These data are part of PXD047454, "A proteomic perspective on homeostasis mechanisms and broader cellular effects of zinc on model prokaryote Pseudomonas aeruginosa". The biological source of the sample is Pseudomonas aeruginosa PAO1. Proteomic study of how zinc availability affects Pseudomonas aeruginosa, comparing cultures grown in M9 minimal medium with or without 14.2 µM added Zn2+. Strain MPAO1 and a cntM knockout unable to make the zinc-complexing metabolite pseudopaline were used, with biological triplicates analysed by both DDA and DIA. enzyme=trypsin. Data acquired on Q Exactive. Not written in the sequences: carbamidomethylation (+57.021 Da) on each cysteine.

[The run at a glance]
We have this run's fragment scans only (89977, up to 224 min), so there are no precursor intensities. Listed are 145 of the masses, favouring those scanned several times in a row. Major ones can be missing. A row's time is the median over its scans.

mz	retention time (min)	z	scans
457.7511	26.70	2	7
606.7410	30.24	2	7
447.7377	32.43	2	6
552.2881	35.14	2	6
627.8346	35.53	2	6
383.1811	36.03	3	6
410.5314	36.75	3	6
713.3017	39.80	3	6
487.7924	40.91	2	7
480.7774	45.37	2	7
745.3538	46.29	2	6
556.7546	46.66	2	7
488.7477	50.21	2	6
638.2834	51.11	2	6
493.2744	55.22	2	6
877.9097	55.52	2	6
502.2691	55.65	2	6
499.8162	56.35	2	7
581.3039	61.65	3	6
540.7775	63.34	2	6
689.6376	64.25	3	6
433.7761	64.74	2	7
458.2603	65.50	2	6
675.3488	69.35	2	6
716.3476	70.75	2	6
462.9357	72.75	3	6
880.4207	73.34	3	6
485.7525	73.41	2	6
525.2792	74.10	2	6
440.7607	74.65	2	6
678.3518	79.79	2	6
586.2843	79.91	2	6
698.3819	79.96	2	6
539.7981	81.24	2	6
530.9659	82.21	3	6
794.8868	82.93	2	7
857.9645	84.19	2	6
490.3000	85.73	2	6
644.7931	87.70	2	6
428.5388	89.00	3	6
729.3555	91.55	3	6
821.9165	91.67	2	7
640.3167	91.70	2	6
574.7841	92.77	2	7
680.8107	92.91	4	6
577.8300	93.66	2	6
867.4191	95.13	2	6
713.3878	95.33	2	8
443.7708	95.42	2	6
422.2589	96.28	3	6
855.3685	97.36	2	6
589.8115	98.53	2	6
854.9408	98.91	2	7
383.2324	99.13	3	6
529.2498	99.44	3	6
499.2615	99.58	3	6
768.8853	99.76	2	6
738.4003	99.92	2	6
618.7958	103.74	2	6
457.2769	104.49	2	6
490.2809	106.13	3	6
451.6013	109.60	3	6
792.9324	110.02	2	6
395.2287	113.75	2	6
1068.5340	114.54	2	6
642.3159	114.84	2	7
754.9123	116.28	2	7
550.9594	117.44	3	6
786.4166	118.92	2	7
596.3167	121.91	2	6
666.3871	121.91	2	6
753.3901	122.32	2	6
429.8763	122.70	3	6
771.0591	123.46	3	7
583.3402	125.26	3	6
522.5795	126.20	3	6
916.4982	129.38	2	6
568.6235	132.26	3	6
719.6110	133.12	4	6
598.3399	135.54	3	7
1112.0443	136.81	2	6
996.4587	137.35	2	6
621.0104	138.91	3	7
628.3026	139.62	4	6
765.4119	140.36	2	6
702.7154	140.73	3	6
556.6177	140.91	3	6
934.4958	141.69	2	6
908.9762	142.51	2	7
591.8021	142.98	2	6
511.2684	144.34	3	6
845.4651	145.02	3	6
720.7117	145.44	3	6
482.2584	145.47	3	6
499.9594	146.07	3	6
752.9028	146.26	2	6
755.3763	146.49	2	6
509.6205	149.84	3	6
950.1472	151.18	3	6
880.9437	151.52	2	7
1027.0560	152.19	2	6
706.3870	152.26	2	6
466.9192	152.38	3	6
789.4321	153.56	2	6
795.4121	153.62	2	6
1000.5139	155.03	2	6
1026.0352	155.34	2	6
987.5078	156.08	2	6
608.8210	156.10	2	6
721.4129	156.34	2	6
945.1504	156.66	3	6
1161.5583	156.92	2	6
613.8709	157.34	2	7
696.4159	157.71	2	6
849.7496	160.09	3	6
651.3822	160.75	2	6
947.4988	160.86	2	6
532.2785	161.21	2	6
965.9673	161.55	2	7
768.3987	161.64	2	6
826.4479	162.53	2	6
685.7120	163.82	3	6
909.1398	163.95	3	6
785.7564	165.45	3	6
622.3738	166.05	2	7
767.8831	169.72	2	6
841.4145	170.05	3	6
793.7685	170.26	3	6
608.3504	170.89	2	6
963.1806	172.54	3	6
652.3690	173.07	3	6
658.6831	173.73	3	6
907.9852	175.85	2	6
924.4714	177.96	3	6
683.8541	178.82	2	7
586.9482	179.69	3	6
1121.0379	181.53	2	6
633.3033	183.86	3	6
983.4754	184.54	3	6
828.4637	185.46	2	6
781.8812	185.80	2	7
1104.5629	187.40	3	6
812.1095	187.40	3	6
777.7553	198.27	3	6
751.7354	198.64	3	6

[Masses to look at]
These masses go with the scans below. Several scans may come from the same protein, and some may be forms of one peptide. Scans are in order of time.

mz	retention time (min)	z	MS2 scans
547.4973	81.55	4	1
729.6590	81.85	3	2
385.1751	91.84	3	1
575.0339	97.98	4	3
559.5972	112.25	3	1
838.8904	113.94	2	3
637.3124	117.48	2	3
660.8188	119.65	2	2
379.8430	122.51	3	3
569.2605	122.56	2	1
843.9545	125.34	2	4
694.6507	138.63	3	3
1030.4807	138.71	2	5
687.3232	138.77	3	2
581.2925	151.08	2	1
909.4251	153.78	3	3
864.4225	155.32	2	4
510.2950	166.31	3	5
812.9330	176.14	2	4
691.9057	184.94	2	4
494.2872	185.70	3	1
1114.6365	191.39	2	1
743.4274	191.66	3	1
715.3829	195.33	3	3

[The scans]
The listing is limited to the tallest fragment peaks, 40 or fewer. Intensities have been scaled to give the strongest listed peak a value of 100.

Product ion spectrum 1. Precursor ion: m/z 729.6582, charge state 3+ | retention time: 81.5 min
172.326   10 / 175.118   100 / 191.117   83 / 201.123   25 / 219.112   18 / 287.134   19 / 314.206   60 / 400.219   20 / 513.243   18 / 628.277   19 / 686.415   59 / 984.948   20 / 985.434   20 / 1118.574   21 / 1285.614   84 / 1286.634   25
Shortlist:
1. AFEEACGHPVSFVQDNHSR [90%]
Source protein: dTDP-4-dehydrorhamnose 3,5-epimerase (rmlC, Q9HU21)
Peak annotations:
175.12 y1
191.12 a2
219.11 b2
513.24 y4
628.28 y5
984.95 y17 2+
985.43 y8-NH3
1285.61 y11

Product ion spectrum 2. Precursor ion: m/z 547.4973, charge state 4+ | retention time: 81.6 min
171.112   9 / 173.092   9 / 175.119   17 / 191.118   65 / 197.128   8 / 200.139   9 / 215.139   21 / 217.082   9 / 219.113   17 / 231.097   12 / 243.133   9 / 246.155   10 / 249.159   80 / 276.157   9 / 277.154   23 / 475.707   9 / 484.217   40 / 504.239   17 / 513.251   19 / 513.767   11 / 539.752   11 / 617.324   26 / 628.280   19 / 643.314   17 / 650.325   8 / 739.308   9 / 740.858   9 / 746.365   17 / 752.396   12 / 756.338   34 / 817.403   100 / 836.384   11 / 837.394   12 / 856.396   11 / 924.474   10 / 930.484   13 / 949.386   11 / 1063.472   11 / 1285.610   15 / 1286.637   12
The same neutral mass as scan 1, at another charge and at about the same time. Recurring here: scan 1's b2, y1, y4, y5 and y11.
Shortlist:
1. AFEEACGHPVSFVQDNHSR [90%]
Source protein: dTDP-4-dehydrorhamnose 3,5-epimerase (rmlC, Q9HU21)
Peak annotations:
175.12 y1
191.12 a2
219.11 b2
513.25 y4
628.28 y5
643.31 y11 2+
739.31 y6-NH3
756.34 y6
837.39 y7-H2O
1285.61 y11

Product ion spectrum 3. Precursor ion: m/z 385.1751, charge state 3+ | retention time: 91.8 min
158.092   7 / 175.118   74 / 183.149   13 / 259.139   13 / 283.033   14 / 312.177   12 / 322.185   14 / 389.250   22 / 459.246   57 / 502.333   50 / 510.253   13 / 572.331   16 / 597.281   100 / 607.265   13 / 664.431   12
Shortlist:
1. FGDM[Oxidation]DIFHR [99%]
Source protein: Cell division protein ZipA (zipA, Q9I3I5)
Peak annotations:
158.09 y1-NH3
175.12 y1
312.18 y2
459.25 y3
572.33 y4

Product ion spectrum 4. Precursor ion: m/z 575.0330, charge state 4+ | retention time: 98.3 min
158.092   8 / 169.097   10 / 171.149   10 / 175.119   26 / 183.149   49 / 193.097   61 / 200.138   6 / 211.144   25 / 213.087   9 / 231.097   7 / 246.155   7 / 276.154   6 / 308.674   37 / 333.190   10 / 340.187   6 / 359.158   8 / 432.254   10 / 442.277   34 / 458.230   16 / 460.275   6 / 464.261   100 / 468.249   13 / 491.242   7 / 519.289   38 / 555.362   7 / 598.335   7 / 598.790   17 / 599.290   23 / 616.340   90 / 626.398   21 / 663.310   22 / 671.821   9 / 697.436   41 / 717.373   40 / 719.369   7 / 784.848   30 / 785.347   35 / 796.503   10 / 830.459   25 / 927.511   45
Shortlist:
1. VVEHREPSFDEQDLPSVSAR [90%]
Source protein: Cell division protein ZipA (zipA, Q9I3I5)
Peak annotations:
158.09 y1-NH3
171.15 a2
175.12 y1
246.16 y2
308.67 y6 2+
333.19 y3
432.25 y4
519.29 y5
598.34 y6-H2O
598.79 b10 2+
599.29 b10 2+ isotope
616.34 y6
663.31 b11 2+
784.85 b13 2+
785.35 b13 2+ isotope
Apparently also in the isolation window: GYPIEQLAEK [z=2] - y2 276.15, y4 460.28, y6 717.37, y7 830.46, y8 927.51

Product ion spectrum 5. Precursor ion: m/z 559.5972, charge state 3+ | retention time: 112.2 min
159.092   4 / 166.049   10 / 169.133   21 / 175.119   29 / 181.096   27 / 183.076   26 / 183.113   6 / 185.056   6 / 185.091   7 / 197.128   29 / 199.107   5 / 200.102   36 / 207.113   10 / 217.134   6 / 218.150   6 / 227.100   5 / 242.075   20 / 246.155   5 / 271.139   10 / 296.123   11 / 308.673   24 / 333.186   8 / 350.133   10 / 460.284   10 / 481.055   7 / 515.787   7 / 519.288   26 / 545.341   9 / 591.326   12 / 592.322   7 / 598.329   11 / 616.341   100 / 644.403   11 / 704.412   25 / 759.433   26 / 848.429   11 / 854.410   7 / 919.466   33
Relative to scan 4, the neutral mass is about 620.33 Da lighter. Shared peaks include that scan's y1, y2, y3, y5, y6 and y6 2+.
Shortlist:
1. EPSFDEQDLPSVSAR [90%]
Source protein: Cell division protein ZipA (zipA, Q9I3I5)
Peak annotations:
175.12 y1
199.11 a2
227.10 b2
246.16 y2
296.12 b3-H2O
308.67 y6 2+
333.19 y3
350.13 internal SFD
519.29 y5
598.33 y6-H2O
616.34 y6

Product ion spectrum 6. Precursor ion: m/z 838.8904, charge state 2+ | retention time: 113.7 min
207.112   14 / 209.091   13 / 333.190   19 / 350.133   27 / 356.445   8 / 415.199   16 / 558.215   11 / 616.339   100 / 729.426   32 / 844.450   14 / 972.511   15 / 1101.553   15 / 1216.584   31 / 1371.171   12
Shortlist:
1. EPSFDEQDLPSVSAR [99%]
Source protein: Cell division protein ZipA (zipA, Q9I3I5)
Peak annotations:
209.09 b2-H2O
333.19 y3
350.13 internal SFD
558.22 b5-H2O
616.34 y6
729.43 y7
844.45 y8
972.51 y9
1101.55 y10
1216.58 y11

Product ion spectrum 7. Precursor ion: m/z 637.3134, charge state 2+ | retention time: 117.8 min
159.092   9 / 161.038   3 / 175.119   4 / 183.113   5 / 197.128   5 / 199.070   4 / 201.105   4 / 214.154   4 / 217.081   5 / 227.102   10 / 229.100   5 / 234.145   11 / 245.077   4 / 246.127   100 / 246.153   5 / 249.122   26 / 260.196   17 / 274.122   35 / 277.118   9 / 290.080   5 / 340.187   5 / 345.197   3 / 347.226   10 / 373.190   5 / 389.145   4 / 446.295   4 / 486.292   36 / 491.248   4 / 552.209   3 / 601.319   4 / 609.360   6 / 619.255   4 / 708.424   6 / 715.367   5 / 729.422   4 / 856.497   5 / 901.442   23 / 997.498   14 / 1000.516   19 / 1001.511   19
Shortlist:
1. CIVWNDPELK [99%]
Source protein: dTDP-4-dehydrorhamnose 3,5-epimerase (rmlC, Q9HU21)
Peak annotations:
159.09 imm. W
227.10 internal PE
246.13 a2
260.20 y2
274.12 b2
340.19 internal PEL
345.20 a3
373.19 b3
486.29 y4
601.32 y5
715.37 y6
901.44 y7
1000.52 y8
1001.51 y8 isotope

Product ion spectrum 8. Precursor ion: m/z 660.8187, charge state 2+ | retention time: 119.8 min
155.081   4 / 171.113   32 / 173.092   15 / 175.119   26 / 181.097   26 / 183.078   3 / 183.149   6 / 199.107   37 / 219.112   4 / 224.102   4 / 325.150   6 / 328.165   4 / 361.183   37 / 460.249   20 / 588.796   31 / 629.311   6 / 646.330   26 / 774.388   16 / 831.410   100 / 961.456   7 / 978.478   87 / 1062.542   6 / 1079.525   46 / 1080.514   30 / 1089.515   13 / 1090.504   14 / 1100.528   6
Shortlist:
1. GSPTFGQWVGER [99%]
Source protein: dTDP-4-dehydrorhamnose 3,5-epimerase (rmlC, Q9HU21)
Peak annotations:
171.11 internal PT-CO
175.12 y1
181.10 internal PT-H2O
199.11 internal PT
224.10 b3-H2O
325.15 b4-H2O
361.18 y3
460.25 y4
588.80 y10 2+
646.33 y5
774.39 y6
831.41 y7
961.46 y8-NH3
978.48 y8
1079.53 y9

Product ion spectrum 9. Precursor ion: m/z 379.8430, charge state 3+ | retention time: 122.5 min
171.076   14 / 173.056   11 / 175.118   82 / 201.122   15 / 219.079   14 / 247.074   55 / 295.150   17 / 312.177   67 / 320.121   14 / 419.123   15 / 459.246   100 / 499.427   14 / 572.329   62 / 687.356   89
Against scan 3, the neutral mass is about 16.00 Da lighter. The peaks in common include that scan's y1, y2, y3 and y4.
Shortlist:
1. FGDMDIFHR [99%]
Source protein: Cell division protein ZipA (zipA, Q9I3I5)
Peak annotations:
173.06 internal GD
175.12 y1
219.08 internal DM-CO
247.07 internal DM
295.15 y2-NH3
312.18 y2
320.12 b3
419.12 internal GDMD
459.25 y3
572.33 y4
687.36 y5

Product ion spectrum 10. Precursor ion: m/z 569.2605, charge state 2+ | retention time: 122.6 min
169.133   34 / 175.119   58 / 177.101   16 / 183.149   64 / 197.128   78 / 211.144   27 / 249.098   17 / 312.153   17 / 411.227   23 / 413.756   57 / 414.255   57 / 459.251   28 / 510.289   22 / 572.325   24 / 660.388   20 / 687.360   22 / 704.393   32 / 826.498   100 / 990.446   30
The same neutral mass as scan 9, at another charge and at about the same time. Recurring here: that scan's y1, y3, y4 and y5.
Shortlist:
1. FGDMDIFHR [99%]
Source protein: Cell division protein ZipA (zipA, Q9I3I5)
Peak annotations:
175.12 y1
177.10 a2
459.25 y3
572.33 y4
687.36 y5
990.45 y8

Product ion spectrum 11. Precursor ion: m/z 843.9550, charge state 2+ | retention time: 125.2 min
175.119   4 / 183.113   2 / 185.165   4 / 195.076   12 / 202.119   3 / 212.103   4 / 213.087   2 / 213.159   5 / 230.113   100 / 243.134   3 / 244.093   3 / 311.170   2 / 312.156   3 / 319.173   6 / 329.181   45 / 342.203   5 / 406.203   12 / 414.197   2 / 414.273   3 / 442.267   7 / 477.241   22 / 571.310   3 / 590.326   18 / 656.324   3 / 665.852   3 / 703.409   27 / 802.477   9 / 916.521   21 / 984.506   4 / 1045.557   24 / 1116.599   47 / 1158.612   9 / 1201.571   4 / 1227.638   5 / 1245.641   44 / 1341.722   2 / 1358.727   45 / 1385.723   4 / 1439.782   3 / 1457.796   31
Shortlist:
1. TQVLEAENVIIASGSR [90%]
Peak annotations:
175.12 y1
185.17 internal VL-CO
202.12 a2
212.10 b2-H2O
213.09 b2-NH3
213.16 internal VL
230.11 b2
243.13 internal LE
244.09 internal EN
311.17 b3-H2O
312.16 b3-NH3
319.17 y3
329.18 b3
342.20 internal VLE
406.20 y4
414.20 internal AENV
414.27 a4
442.27 b4
477.24 y5
571.31 b5
590.33 y6
703.41 y7
802.48 y8
916.52 y9
984.51 b9
1045.56 y10
1116.60 y11
1227.64 y12-H2O
1245.64 y12
1358.73 y13
1439.78 y14-H2O
1457.80 y14

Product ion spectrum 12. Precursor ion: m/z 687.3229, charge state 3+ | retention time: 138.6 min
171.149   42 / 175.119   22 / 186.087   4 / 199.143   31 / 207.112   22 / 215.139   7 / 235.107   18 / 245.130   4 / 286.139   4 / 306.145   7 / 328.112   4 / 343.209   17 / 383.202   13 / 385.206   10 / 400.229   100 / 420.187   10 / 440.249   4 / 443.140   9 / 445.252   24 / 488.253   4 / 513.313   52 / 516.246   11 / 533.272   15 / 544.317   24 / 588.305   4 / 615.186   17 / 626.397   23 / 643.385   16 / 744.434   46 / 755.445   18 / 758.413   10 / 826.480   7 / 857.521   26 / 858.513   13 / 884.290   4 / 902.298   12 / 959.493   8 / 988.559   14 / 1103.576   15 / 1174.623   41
Shortlist:
1. SFANLPDDDGDSAELLGPAR [99%]
Source protein: Cell division protein ZipA (zipA, Q9I3I5)
Peak annotations:
175.12 y1
186.09 internal AN
207.11 a2
235.11 b2
306.15 b3
328.11 internal PDD
343.21 y3
383.20 y4-NH3
400.23 y4
420.19 b4
443.14 internal PDDD
513.31 y5
516.25 b5-NH3
533.27 b5
615.19 internal PDDDGD
626.40 y6
755.45 y7
826.48 y8
Apparently also in the isolation window: VVADMLTVVGVNR [z=2] - b2 199.14, b4 385.21, y4 445.25, y5 544.32, y6 643.39, y7 744.43, y8 857.52, y9 988.56, y11 1174.62

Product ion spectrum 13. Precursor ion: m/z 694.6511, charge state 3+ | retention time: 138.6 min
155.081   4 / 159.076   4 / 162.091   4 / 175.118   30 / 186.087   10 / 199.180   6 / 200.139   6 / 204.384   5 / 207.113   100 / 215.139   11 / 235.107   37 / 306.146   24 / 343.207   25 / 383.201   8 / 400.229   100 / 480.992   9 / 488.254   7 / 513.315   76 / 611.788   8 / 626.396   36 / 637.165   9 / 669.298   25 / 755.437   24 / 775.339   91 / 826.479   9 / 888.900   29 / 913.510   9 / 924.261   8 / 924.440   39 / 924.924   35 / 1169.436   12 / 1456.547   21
Relative to scan 12, this peptide measures about 21.98 Da heavier. Recurring here: scan 12's b3, y1, y3, y4, y5, y6, y7 and y8.
Shortlist:
1. SFANLPDDDGDSAELLGPAR + a sodium ion in place of a proton (+21.982 Da) (site open) [90%]
Source protein: Cell division protein ZipA (zipA, Q9I3I5)
Peak annotations:
155.08 internal GP
159.08 internal SA
175.12 y1
186.09 internal AN
207.11 a2
235.11 b2
306.15 b3
343.21 y3
383.20 y4-NH3
400.23 y4
513.32 y5
611.79 y12 2+
626.40 y6
637.17 internal PDDD[Cation:Na]GD
669.30 y13 2+
755.44 y7
775.34 y15 2+
826.48 y8
888.90 y17 2+
913.51 y9
1169.44 b11
1456.55 b14

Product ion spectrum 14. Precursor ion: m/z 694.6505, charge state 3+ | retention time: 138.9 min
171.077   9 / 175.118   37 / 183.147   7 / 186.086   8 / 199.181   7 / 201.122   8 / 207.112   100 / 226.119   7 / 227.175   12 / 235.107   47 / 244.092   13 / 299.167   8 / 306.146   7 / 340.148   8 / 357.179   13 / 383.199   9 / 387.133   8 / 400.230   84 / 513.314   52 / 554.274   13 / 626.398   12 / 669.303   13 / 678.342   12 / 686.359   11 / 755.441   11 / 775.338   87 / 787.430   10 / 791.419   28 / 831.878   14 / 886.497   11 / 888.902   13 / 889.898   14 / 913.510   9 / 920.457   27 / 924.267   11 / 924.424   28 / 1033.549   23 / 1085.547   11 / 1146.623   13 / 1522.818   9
The same precursor as scan 13 and at about the same time. A modification may sit on another residue here, which would move the fragments between the two sites. The peaks in common include that scan's y4, y5, y6, y7, y9, y13 2+, y15 2+ and y17 2+.
Shortlist:
1. SFANLPDDDGDSAELLGPAR, carrying a sodium ion in place of a proton (+21.982 Da) at an undetermined site [90%]
Source protein: Cell division protein ZipA (zipA, Q9I3I5)
Peak annotations:
175.12 y1
186.09 internal AN
199.18 internal LL-CO
207.11 a2
226.12 internal GPA
227.18 internal LL
235.11 b2
306.15 b3
383.20 y4-NH3
400.23 y4
513.31 y5
554.27 y11 2+
626.40 y6
669.30 y13 2+
755.44 y7
775.34 y15 2+
831.88 y16 2+
888.90 y17 2+
913.51 y9
924.42 y18 2+

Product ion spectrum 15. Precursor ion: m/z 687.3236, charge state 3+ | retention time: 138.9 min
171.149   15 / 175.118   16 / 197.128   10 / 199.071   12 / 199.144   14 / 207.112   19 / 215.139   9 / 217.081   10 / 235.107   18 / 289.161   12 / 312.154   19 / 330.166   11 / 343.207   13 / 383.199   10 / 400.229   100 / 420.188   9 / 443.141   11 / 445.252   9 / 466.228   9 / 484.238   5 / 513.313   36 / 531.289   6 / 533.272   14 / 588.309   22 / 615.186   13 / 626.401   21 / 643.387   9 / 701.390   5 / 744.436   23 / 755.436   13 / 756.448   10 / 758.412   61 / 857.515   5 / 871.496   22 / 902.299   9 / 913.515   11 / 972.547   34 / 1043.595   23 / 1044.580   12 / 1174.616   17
The same precursor as scan 12 and at about the same time. Recurring here: that scan's b4, b5, y1, y3, y4, y5, y6 and y7.
Shortlist:
1. SFANLPDDDGDSAELLGPAR [99%]
Source protein: Cell division protein ZipA (zipA, Q9I3I5)
Peak annotations:
175.12 y1
207.11 a2
235.11 b2
343.21 y3
383.20 y4-NH3
400.23 y4
420.19 b4
443.14 internal PDDD
513.31 y5
533.27 b5
615.19 internal PDDDGD
626.40 y6
755.44 y7
913.52 y9
Apparently also in the isolation window: ESLATLGLGLENR [z=2] - b2 217.08, y2 289.16, b3 330.17, y4 531.29, y5 588.31, y6 701.39, y7 758.41, y8 871.50, y9 972.55

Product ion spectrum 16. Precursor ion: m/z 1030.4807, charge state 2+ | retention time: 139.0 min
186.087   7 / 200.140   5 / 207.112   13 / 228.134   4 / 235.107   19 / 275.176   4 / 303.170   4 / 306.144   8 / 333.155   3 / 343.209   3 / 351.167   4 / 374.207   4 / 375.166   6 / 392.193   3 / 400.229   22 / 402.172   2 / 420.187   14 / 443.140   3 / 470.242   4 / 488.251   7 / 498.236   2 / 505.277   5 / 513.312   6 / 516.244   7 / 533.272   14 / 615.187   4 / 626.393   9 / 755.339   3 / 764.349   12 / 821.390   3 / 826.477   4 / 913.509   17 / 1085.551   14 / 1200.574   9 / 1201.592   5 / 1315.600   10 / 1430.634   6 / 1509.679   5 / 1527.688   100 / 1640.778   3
Same neutral mass as scan 12, at another charge and at about the same time. Shared peaks include that scan's b3, b4, b5, y3, y4, y5, y6 and y8.
Shortlist:
1. SFANLPDDDGDSAELLGPAR [99%]
Source protein: Cell division protein ZipA (zipA, Q9I3I5)
Peak annotations:
186.09 internal AN
200.14 internal NL-CO
207.11 a2
228.13 internal NL
235.11 b2
306.14 b3
333.16 internal FAN
343.21 y3
392.19 a4
400.23 y4
402.17 b4-H2O
420.19 b4
443.14 internal PDDD
505.28 a5
513.31 y5
516.24 b5-NH3
533.27 b5
615.19 internal PDDDGD
626.39 y6
755.34 y15-H2O 2+
764.35 y15 2+
826.48 y8
913.51 y9
1085.55 y11
1200.57 y12
1315.60 y13
1430.63 y14
1509.68 y15-H2O
1527.69 y15
1640.78 y16

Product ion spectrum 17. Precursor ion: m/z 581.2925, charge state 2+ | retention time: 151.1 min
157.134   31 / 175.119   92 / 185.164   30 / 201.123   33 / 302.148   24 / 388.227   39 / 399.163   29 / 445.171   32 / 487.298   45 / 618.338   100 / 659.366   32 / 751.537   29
Shortlist:
1. [Gln->pyro-Glu]-QAFDVMVAAAR [90%]
Source protein: Cell division protein ZipA (zipA, Q9I3I5)
Peak annotations:
175.12 y1
302.15 a3
388.23 y4
445.17 b4
487.30 y5
618.34 y6

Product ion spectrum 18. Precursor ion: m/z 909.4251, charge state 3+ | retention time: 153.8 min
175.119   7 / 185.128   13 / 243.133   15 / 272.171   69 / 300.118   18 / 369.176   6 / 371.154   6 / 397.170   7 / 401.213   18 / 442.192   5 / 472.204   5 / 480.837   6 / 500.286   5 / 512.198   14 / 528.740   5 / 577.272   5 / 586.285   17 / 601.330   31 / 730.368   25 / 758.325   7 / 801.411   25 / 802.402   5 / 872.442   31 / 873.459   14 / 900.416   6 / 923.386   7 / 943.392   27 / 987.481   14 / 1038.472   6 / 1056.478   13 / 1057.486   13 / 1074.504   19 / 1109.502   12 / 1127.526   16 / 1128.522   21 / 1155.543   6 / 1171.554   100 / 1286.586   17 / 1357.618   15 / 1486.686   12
Shortlist:
1. QGDLDLDEGLALEADPSDAAETVEPR [99%]
Source protein: Cell division protein ZipA (zipA, Q9I3I5)
Peak annotations:
175.12 y1
185.13 internal LA
243.13 internal LE
272.17 y2
300.12 internal DPS
371.15 internal ADPS
397.17 b4-NH3
401.21 y3
442.19 internal PSDAA
500.29 y4
512.20 b5-NH3
577.27 y11-H2O 2+
586.29 y11 2+
601.33 y5
730.37 y6
801.41 y7
872.44 y8
943.39 b9
987.48 y9
1038.47 b10-H2O
1056.48 b10
1057.49 y10-NH3
1074.50 y10
1109.50 b11-H2O
1127.53 b11
1128.52 b11 isotope
1171.55 y11
1286.59 y12
1357.62 y13
1486.69 y14

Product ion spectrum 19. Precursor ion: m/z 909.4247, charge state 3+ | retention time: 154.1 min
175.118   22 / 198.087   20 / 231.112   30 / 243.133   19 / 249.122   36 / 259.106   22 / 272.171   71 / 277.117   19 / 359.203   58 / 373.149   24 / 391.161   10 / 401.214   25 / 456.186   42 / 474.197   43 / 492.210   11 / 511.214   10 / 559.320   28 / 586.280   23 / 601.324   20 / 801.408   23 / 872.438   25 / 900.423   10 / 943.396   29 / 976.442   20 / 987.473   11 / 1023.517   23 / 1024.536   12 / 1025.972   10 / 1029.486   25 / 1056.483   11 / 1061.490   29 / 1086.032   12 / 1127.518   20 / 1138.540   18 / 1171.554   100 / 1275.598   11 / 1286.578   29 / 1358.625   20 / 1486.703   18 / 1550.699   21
The same precursor as scan 18 and at about the same time. The peaks in common include scan 18's y3, y5, y7, y8, y9, y11, y11 2+ and y12.
Shortlist:
1. QGDLDLDEGLALEADPSDAAETVEPR [90%]
Source protein: Cell division protein ZipA (zipA, Q9I3I5)
Peak annotations:
175.12 y1
243.13 internal LE
272.17 y2
401.21 y3
511.21 b5-H2O
586.28 y11 2+
601.32 y5
801.41 y7
872.44 y8
943.40 b9
987.47 y9
1056.48 b10
1127.52 b11
1171.55 y11
1286.58 y12
Apparently also in the isolation window: EFNTIAVDDGIAMGHDGM[Oxidation]LYSLPSR [z=3] - b2 277.12, y3 359.20, b3 391.16, b4 492.21, y5 559.32, y14 1550.70

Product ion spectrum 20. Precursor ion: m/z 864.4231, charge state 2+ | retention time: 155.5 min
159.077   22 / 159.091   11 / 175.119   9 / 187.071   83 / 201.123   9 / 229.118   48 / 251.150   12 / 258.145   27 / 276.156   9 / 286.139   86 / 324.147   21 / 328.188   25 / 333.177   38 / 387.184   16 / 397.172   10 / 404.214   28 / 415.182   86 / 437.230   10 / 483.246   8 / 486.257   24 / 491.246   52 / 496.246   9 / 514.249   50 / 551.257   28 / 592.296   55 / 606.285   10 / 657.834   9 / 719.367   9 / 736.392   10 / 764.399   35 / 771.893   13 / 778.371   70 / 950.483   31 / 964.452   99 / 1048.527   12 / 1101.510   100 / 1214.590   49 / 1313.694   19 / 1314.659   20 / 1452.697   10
Shortlist: no confident match

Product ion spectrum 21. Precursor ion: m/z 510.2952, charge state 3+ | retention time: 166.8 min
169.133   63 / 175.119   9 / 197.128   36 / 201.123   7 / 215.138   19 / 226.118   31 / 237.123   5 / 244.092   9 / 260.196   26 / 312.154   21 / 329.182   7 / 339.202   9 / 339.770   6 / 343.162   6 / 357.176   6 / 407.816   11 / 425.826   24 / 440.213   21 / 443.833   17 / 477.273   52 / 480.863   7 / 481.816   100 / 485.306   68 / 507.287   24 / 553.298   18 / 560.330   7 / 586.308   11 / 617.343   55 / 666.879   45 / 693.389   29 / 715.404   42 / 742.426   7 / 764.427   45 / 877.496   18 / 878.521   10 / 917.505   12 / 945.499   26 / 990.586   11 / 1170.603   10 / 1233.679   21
Shortlist:
1. VPIEFAERVEVLK [70%]
2. none of these [30%]
Source protein: Ferric-mycobactin receptor, FemA (femA, Q9I2J4), if the peptide is right
Peak annotations:
169.13 a2
197.13 b2
260.20 y2
477.27 y12 3+
666.88 y11 2+
715.40 y12 2+
1170.60 b10

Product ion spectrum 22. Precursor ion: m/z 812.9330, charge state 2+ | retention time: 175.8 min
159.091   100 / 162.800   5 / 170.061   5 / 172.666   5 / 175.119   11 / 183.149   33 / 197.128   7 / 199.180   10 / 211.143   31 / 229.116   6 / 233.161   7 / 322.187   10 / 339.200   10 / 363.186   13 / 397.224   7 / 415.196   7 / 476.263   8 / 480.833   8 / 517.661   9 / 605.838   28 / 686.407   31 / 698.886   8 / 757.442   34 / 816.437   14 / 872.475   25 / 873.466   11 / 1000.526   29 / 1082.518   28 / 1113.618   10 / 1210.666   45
Shortlist:
1. IDWPLQDAPLLSEK [99%]
Source protein: dTDP-4-dehydrorhamnose 3,5-epimerase (rmlC, Q9HU21)
Peak annotations:
159.09 imm. W
183.15 internal PL-CO
211.14 internal PL
229.12 b2
339.20 internal PLQ
363.19 y3
397.22 internal WPL
415.20 b3
476.26 y4
605.84 y11 2+
686.41 y6
698.89 y12 2+
757.44 y7
872.48 y8
1000.53 y9
1113.62 y10
1210.67 y11

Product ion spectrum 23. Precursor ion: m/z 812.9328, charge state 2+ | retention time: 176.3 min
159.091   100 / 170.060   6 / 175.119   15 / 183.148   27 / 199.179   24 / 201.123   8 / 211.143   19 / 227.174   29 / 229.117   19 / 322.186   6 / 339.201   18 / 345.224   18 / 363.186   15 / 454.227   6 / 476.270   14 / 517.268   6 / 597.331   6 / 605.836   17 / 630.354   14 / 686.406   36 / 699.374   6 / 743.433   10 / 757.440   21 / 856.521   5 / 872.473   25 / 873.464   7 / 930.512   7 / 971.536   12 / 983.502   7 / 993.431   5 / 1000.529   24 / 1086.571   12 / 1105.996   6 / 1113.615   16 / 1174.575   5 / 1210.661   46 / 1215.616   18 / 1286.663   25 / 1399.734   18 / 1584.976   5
Same precursor as scan 22. Recurring here: that scan's y4, y6, y7, y8, y9, y10, y11 and y11 2+.
Shortlist:
1. IDWPLQDAPLLSEK [99%]
Source protein: dTDP-4-dehydrorhamnose 3,5-epimerase (rmlC, Q9HU21)
Peak annotations:
159.09 imm. W
183.15 internal PL-CO
199.18 internal LL-CO
201.12 a2
211.14 internal PL
227.17 internal LL
229.12 b2
339.20 internal PLQ
363.19 y3
454.23 internal PLQD
476.27 y4
605.84 y11 2+
686.41 y6
757.44 y7
872.47 y8
983.50 y9-NH3
1000.53 y9
1113.62 y10
1210.66 y11

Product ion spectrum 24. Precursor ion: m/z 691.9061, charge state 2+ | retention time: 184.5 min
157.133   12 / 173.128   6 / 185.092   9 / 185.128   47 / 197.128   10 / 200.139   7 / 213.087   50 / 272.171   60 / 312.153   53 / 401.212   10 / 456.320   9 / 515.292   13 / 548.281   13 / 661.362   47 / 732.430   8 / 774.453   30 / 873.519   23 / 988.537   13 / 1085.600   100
Shortlist:
1. LAIPDVILFEPR [99%]
Source protein: dTDP-4-dehydrorhamnose 3,5-epimerase (rmlC, Q9HU21)
Peak annotations:
157.13 a2
185.09 internal PD-CO
185.13 b2
213.09 internal PD
272.17 y2
312.15 internal PDV
401.21 y3
548.28 y4
661.36 y5
774.45 y6
873.52 y7
988.54 y8
1085.60 y9

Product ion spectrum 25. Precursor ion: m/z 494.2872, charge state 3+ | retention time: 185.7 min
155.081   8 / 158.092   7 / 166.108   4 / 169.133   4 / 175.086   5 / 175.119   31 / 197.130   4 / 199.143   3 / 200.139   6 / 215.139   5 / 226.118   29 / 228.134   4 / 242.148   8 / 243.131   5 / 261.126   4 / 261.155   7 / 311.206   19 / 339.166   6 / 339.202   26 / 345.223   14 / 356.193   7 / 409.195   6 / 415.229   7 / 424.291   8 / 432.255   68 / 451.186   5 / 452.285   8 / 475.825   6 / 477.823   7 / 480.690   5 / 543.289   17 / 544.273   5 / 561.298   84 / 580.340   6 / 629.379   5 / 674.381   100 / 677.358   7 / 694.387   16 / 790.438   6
Shortlist:
1. GPALLQNILESGLR [99%]
Source protein: Cell division protein ZipA (zipA, Q9I3I5)
Peak annotations:
155.08 b2
158.09 y1-NH3
175.12 y1
200.14 internal NI-CO
215.14 internal LE-CO
226.12 b3
228.13 internal NI
242.15 internal LQ
243.13 internal LE
311.21 a4
339.20 b4
345.22 y3
356.19 internal LQN
415.23 y4-NH3
424.29 a5
432.26 y4
452.29 b5
543.29 y5-H2O
544.27 y5-NH3
561.30 y5
580.34 b6
674.38 y6
677.36 b7-NH3
694.39 b7
790.44 b8-NH3

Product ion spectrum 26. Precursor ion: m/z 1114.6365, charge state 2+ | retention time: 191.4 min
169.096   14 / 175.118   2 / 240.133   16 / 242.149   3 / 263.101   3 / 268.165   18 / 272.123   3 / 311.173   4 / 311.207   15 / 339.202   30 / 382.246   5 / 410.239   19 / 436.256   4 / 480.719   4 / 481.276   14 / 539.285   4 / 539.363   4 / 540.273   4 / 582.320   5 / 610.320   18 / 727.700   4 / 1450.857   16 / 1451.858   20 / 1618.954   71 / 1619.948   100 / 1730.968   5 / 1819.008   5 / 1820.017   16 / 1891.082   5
Shortlist:
1. APAVAAEPAPVDEVLIINVIAR [90%]
Source protein: Cell division protein ZipA (zipA, Q9I3I5)
Peak annotations:
169.10 b2
175.12 y1
240.13 b3
242.15 internal AVA
268.17 internal PAV
272.12 internal AAE
311.21 a4
339.20 b4
382.25 a5
410.24 b5
481.28 b6
582.32 a7
610.32 b7
1450.86 y13
1451.86 y13 isotope
1618.95 y15
1619.95 y15 isotope
1730.97 y16-NH3
1819.01 y17

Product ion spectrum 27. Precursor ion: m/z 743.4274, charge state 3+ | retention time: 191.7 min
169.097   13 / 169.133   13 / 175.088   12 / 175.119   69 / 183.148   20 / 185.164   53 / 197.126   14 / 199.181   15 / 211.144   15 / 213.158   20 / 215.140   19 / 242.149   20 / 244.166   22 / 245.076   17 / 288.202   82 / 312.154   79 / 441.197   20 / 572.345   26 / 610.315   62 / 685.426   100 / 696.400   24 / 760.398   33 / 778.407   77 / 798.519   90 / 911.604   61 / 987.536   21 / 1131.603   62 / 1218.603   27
The same neutral mass as scan 26, in a different charge state and at about the same time. Shared peaks include scan 26's b2, b7 and y1.
Shortlist:
1. APAVAAEPAPVDEVLIINVIAR [90%]
Source protein: Cell division protein ZipA (zipA, Q9I3I5)
Peak annotations:
169.10 b2
169.13 internal PV-CO
175.12 y1
185.16 internal VL-CO
197.13 internal PV
213.16 internal VL
242.15 internal AVA
245.08 internal DE
312.15 internal PVD
441.20 internal PVDE
572.35 y5
610.32 b7
685.43 y6
760.40 b9-H2O
778.41 b9
798.52 y7
911.60 y8
1218.60 b13

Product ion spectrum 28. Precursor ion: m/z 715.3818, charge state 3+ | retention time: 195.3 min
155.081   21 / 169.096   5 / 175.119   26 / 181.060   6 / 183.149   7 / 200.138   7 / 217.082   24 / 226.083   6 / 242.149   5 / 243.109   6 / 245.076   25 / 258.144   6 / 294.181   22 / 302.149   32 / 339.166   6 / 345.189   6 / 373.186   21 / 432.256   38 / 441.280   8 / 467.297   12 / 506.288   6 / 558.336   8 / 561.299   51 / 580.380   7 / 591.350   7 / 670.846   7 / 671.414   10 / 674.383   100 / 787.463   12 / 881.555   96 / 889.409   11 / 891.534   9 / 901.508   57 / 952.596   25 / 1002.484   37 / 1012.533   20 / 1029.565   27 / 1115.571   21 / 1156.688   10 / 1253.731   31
Compared with scan 25, this peptide measures about 663.28 Da heavier. Shared peaks include that scan's y1, y4, y5 and y6. Moved by the same mass: that scan's b3 to 889.41 (b9 here), b4 to 1002.48 (b10 here), b5 to 1115.57 (b11 here).
Shortlist:
1. DESGFKGPALLQNILESGLR [99%]
Source protein: Cell division protein ZipA (zipA, Q9I3I5)
Peak annotations:
155.08 internal GP
169.10 internal PA
175.12 y1
217.08 a2
242.15 internal LQ
243.11 internal QN
245.08 b2
258.14 internal SGL
432.26 y4
561.30 y5
674.38 y6
787.46 y7
889.41 b9
901.51 y8
1002.48 b10
1012.53 y9-NH3
1029.57 y9
1115.57 b11
Apparently also in the isolation window: TAKPPVPSLPGFAPLIQALAR [z=3] - y5 558.34, y6 671.41, y8 881.56, b9 891.53, y9 952.60, y11 1156.69, y12 1253.73

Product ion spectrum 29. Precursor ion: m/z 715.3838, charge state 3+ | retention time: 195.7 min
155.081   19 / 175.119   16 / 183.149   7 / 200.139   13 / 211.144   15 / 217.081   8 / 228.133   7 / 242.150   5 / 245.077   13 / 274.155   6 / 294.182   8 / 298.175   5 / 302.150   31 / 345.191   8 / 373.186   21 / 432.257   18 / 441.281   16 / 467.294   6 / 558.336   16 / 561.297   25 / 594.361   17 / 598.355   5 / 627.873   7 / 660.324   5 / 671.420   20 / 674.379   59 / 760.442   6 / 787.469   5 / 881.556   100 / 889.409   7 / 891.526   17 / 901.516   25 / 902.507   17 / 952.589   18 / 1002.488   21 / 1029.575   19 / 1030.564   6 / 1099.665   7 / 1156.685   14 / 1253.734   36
The same precursor as scan 28 and at about the same time. The peaks in common include scan 28's b10, y1, y4, y5, y6, y7, y8 and y9.
Shortlist:
1. DESGFKGPALLQNILESGLR [99%]
Source protein: Cell division protein ZipA (zipA, Q9I3I5)
Peak annotations:
175.12 y1
217.08 a2
245.08 b2
432.26 y4
561.30 y5
674.38 y6
787.47 y7
889.41 b9
901.52 y8
1002.49 b10
1029.58 y9
Apparently also in the isolation window: TAKPPVPSLPGFAPLIQALAR [z=3] - y5 558.34, b6 594.36, y6 671.42, y8 881.56, b9 891.53, y9 952.59, y10 1099.67, y11 1156.69, y12 1253.73

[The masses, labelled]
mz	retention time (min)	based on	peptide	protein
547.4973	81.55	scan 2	AFEEACGHPVSFVQDNHSR	rmlC
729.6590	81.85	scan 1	AFEEACGHPVSFVQDNHSR	rmlC
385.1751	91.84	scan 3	FGDM[Oxidation]DIFHR	zipA
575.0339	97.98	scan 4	VVEHREPSFDEQDLPSVSAR	zipA
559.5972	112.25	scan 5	EPSFDEQDLPSVSAR	zipA
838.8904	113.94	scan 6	EPSFDEQDLPSVSAR	zipA
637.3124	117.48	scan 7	CIVWNDPELK	rmlC
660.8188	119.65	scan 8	GSPTFGQWVGER	rmlC
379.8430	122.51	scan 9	FGDMDIFHR	zipA
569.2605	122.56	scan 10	FGDMDIFHR	zipA
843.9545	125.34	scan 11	TQVLEAENVIIASGSR	-
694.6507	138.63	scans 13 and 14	SFANLPDDDGDSAELLGPAR + a sodium ion in place of a proton (+21.982 Da) (site open)	zipA
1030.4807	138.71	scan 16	SFANLPDDDGDSAELLGPAR	zipA
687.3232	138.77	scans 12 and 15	SFANLPDDDGDSAELLGPAR	zipA
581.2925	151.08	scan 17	[Gln->pyro-Glu]-QAFDVMVAAAR	zipA
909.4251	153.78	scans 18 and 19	QGDLDLDEGLALEADPSDAAETVEPR	zipA
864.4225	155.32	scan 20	no label	-
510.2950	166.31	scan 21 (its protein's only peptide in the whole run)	VPIEFAERVEVLK (uncertain)	femA, if the peptide is right (rests on one peptide)
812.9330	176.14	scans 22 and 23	IDWPLQDAPLLSEK	rmlC
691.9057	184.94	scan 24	LAIPDVILFEPR	rmlC
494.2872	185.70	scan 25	GPALLQNILESGLR	zipA
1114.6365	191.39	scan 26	APAVAAEPAPVDEVLIINVIAR	zipA
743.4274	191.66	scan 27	APAVAAEPAPVDEVLIINVIAR	zipA
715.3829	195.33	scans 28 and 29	DESGFKGPALLQNILESGLR	zipA

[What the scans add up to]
- Scans 1, 2, 7, 8, 22, 23 and 24: 5 peptides of dTDP-4-dehydrorhamnose 3,5-epimerase (rmlC, Q9HU21). These scans cover residues 6-17, 34-52, 90-101 and 144-167 of its 181 residues.
- Scans 3, 4, 5, 6, 9, 10, 12, 13, 14, 15, 16, 17, 18, 19, 25, 26, 27, 28 and 29: 9 peptides of Cell division protein ZipA (zipA, Q9I3I5). These scans cover residues 42-81, 97-122, 137-187 and 237-247 of its 289 residues.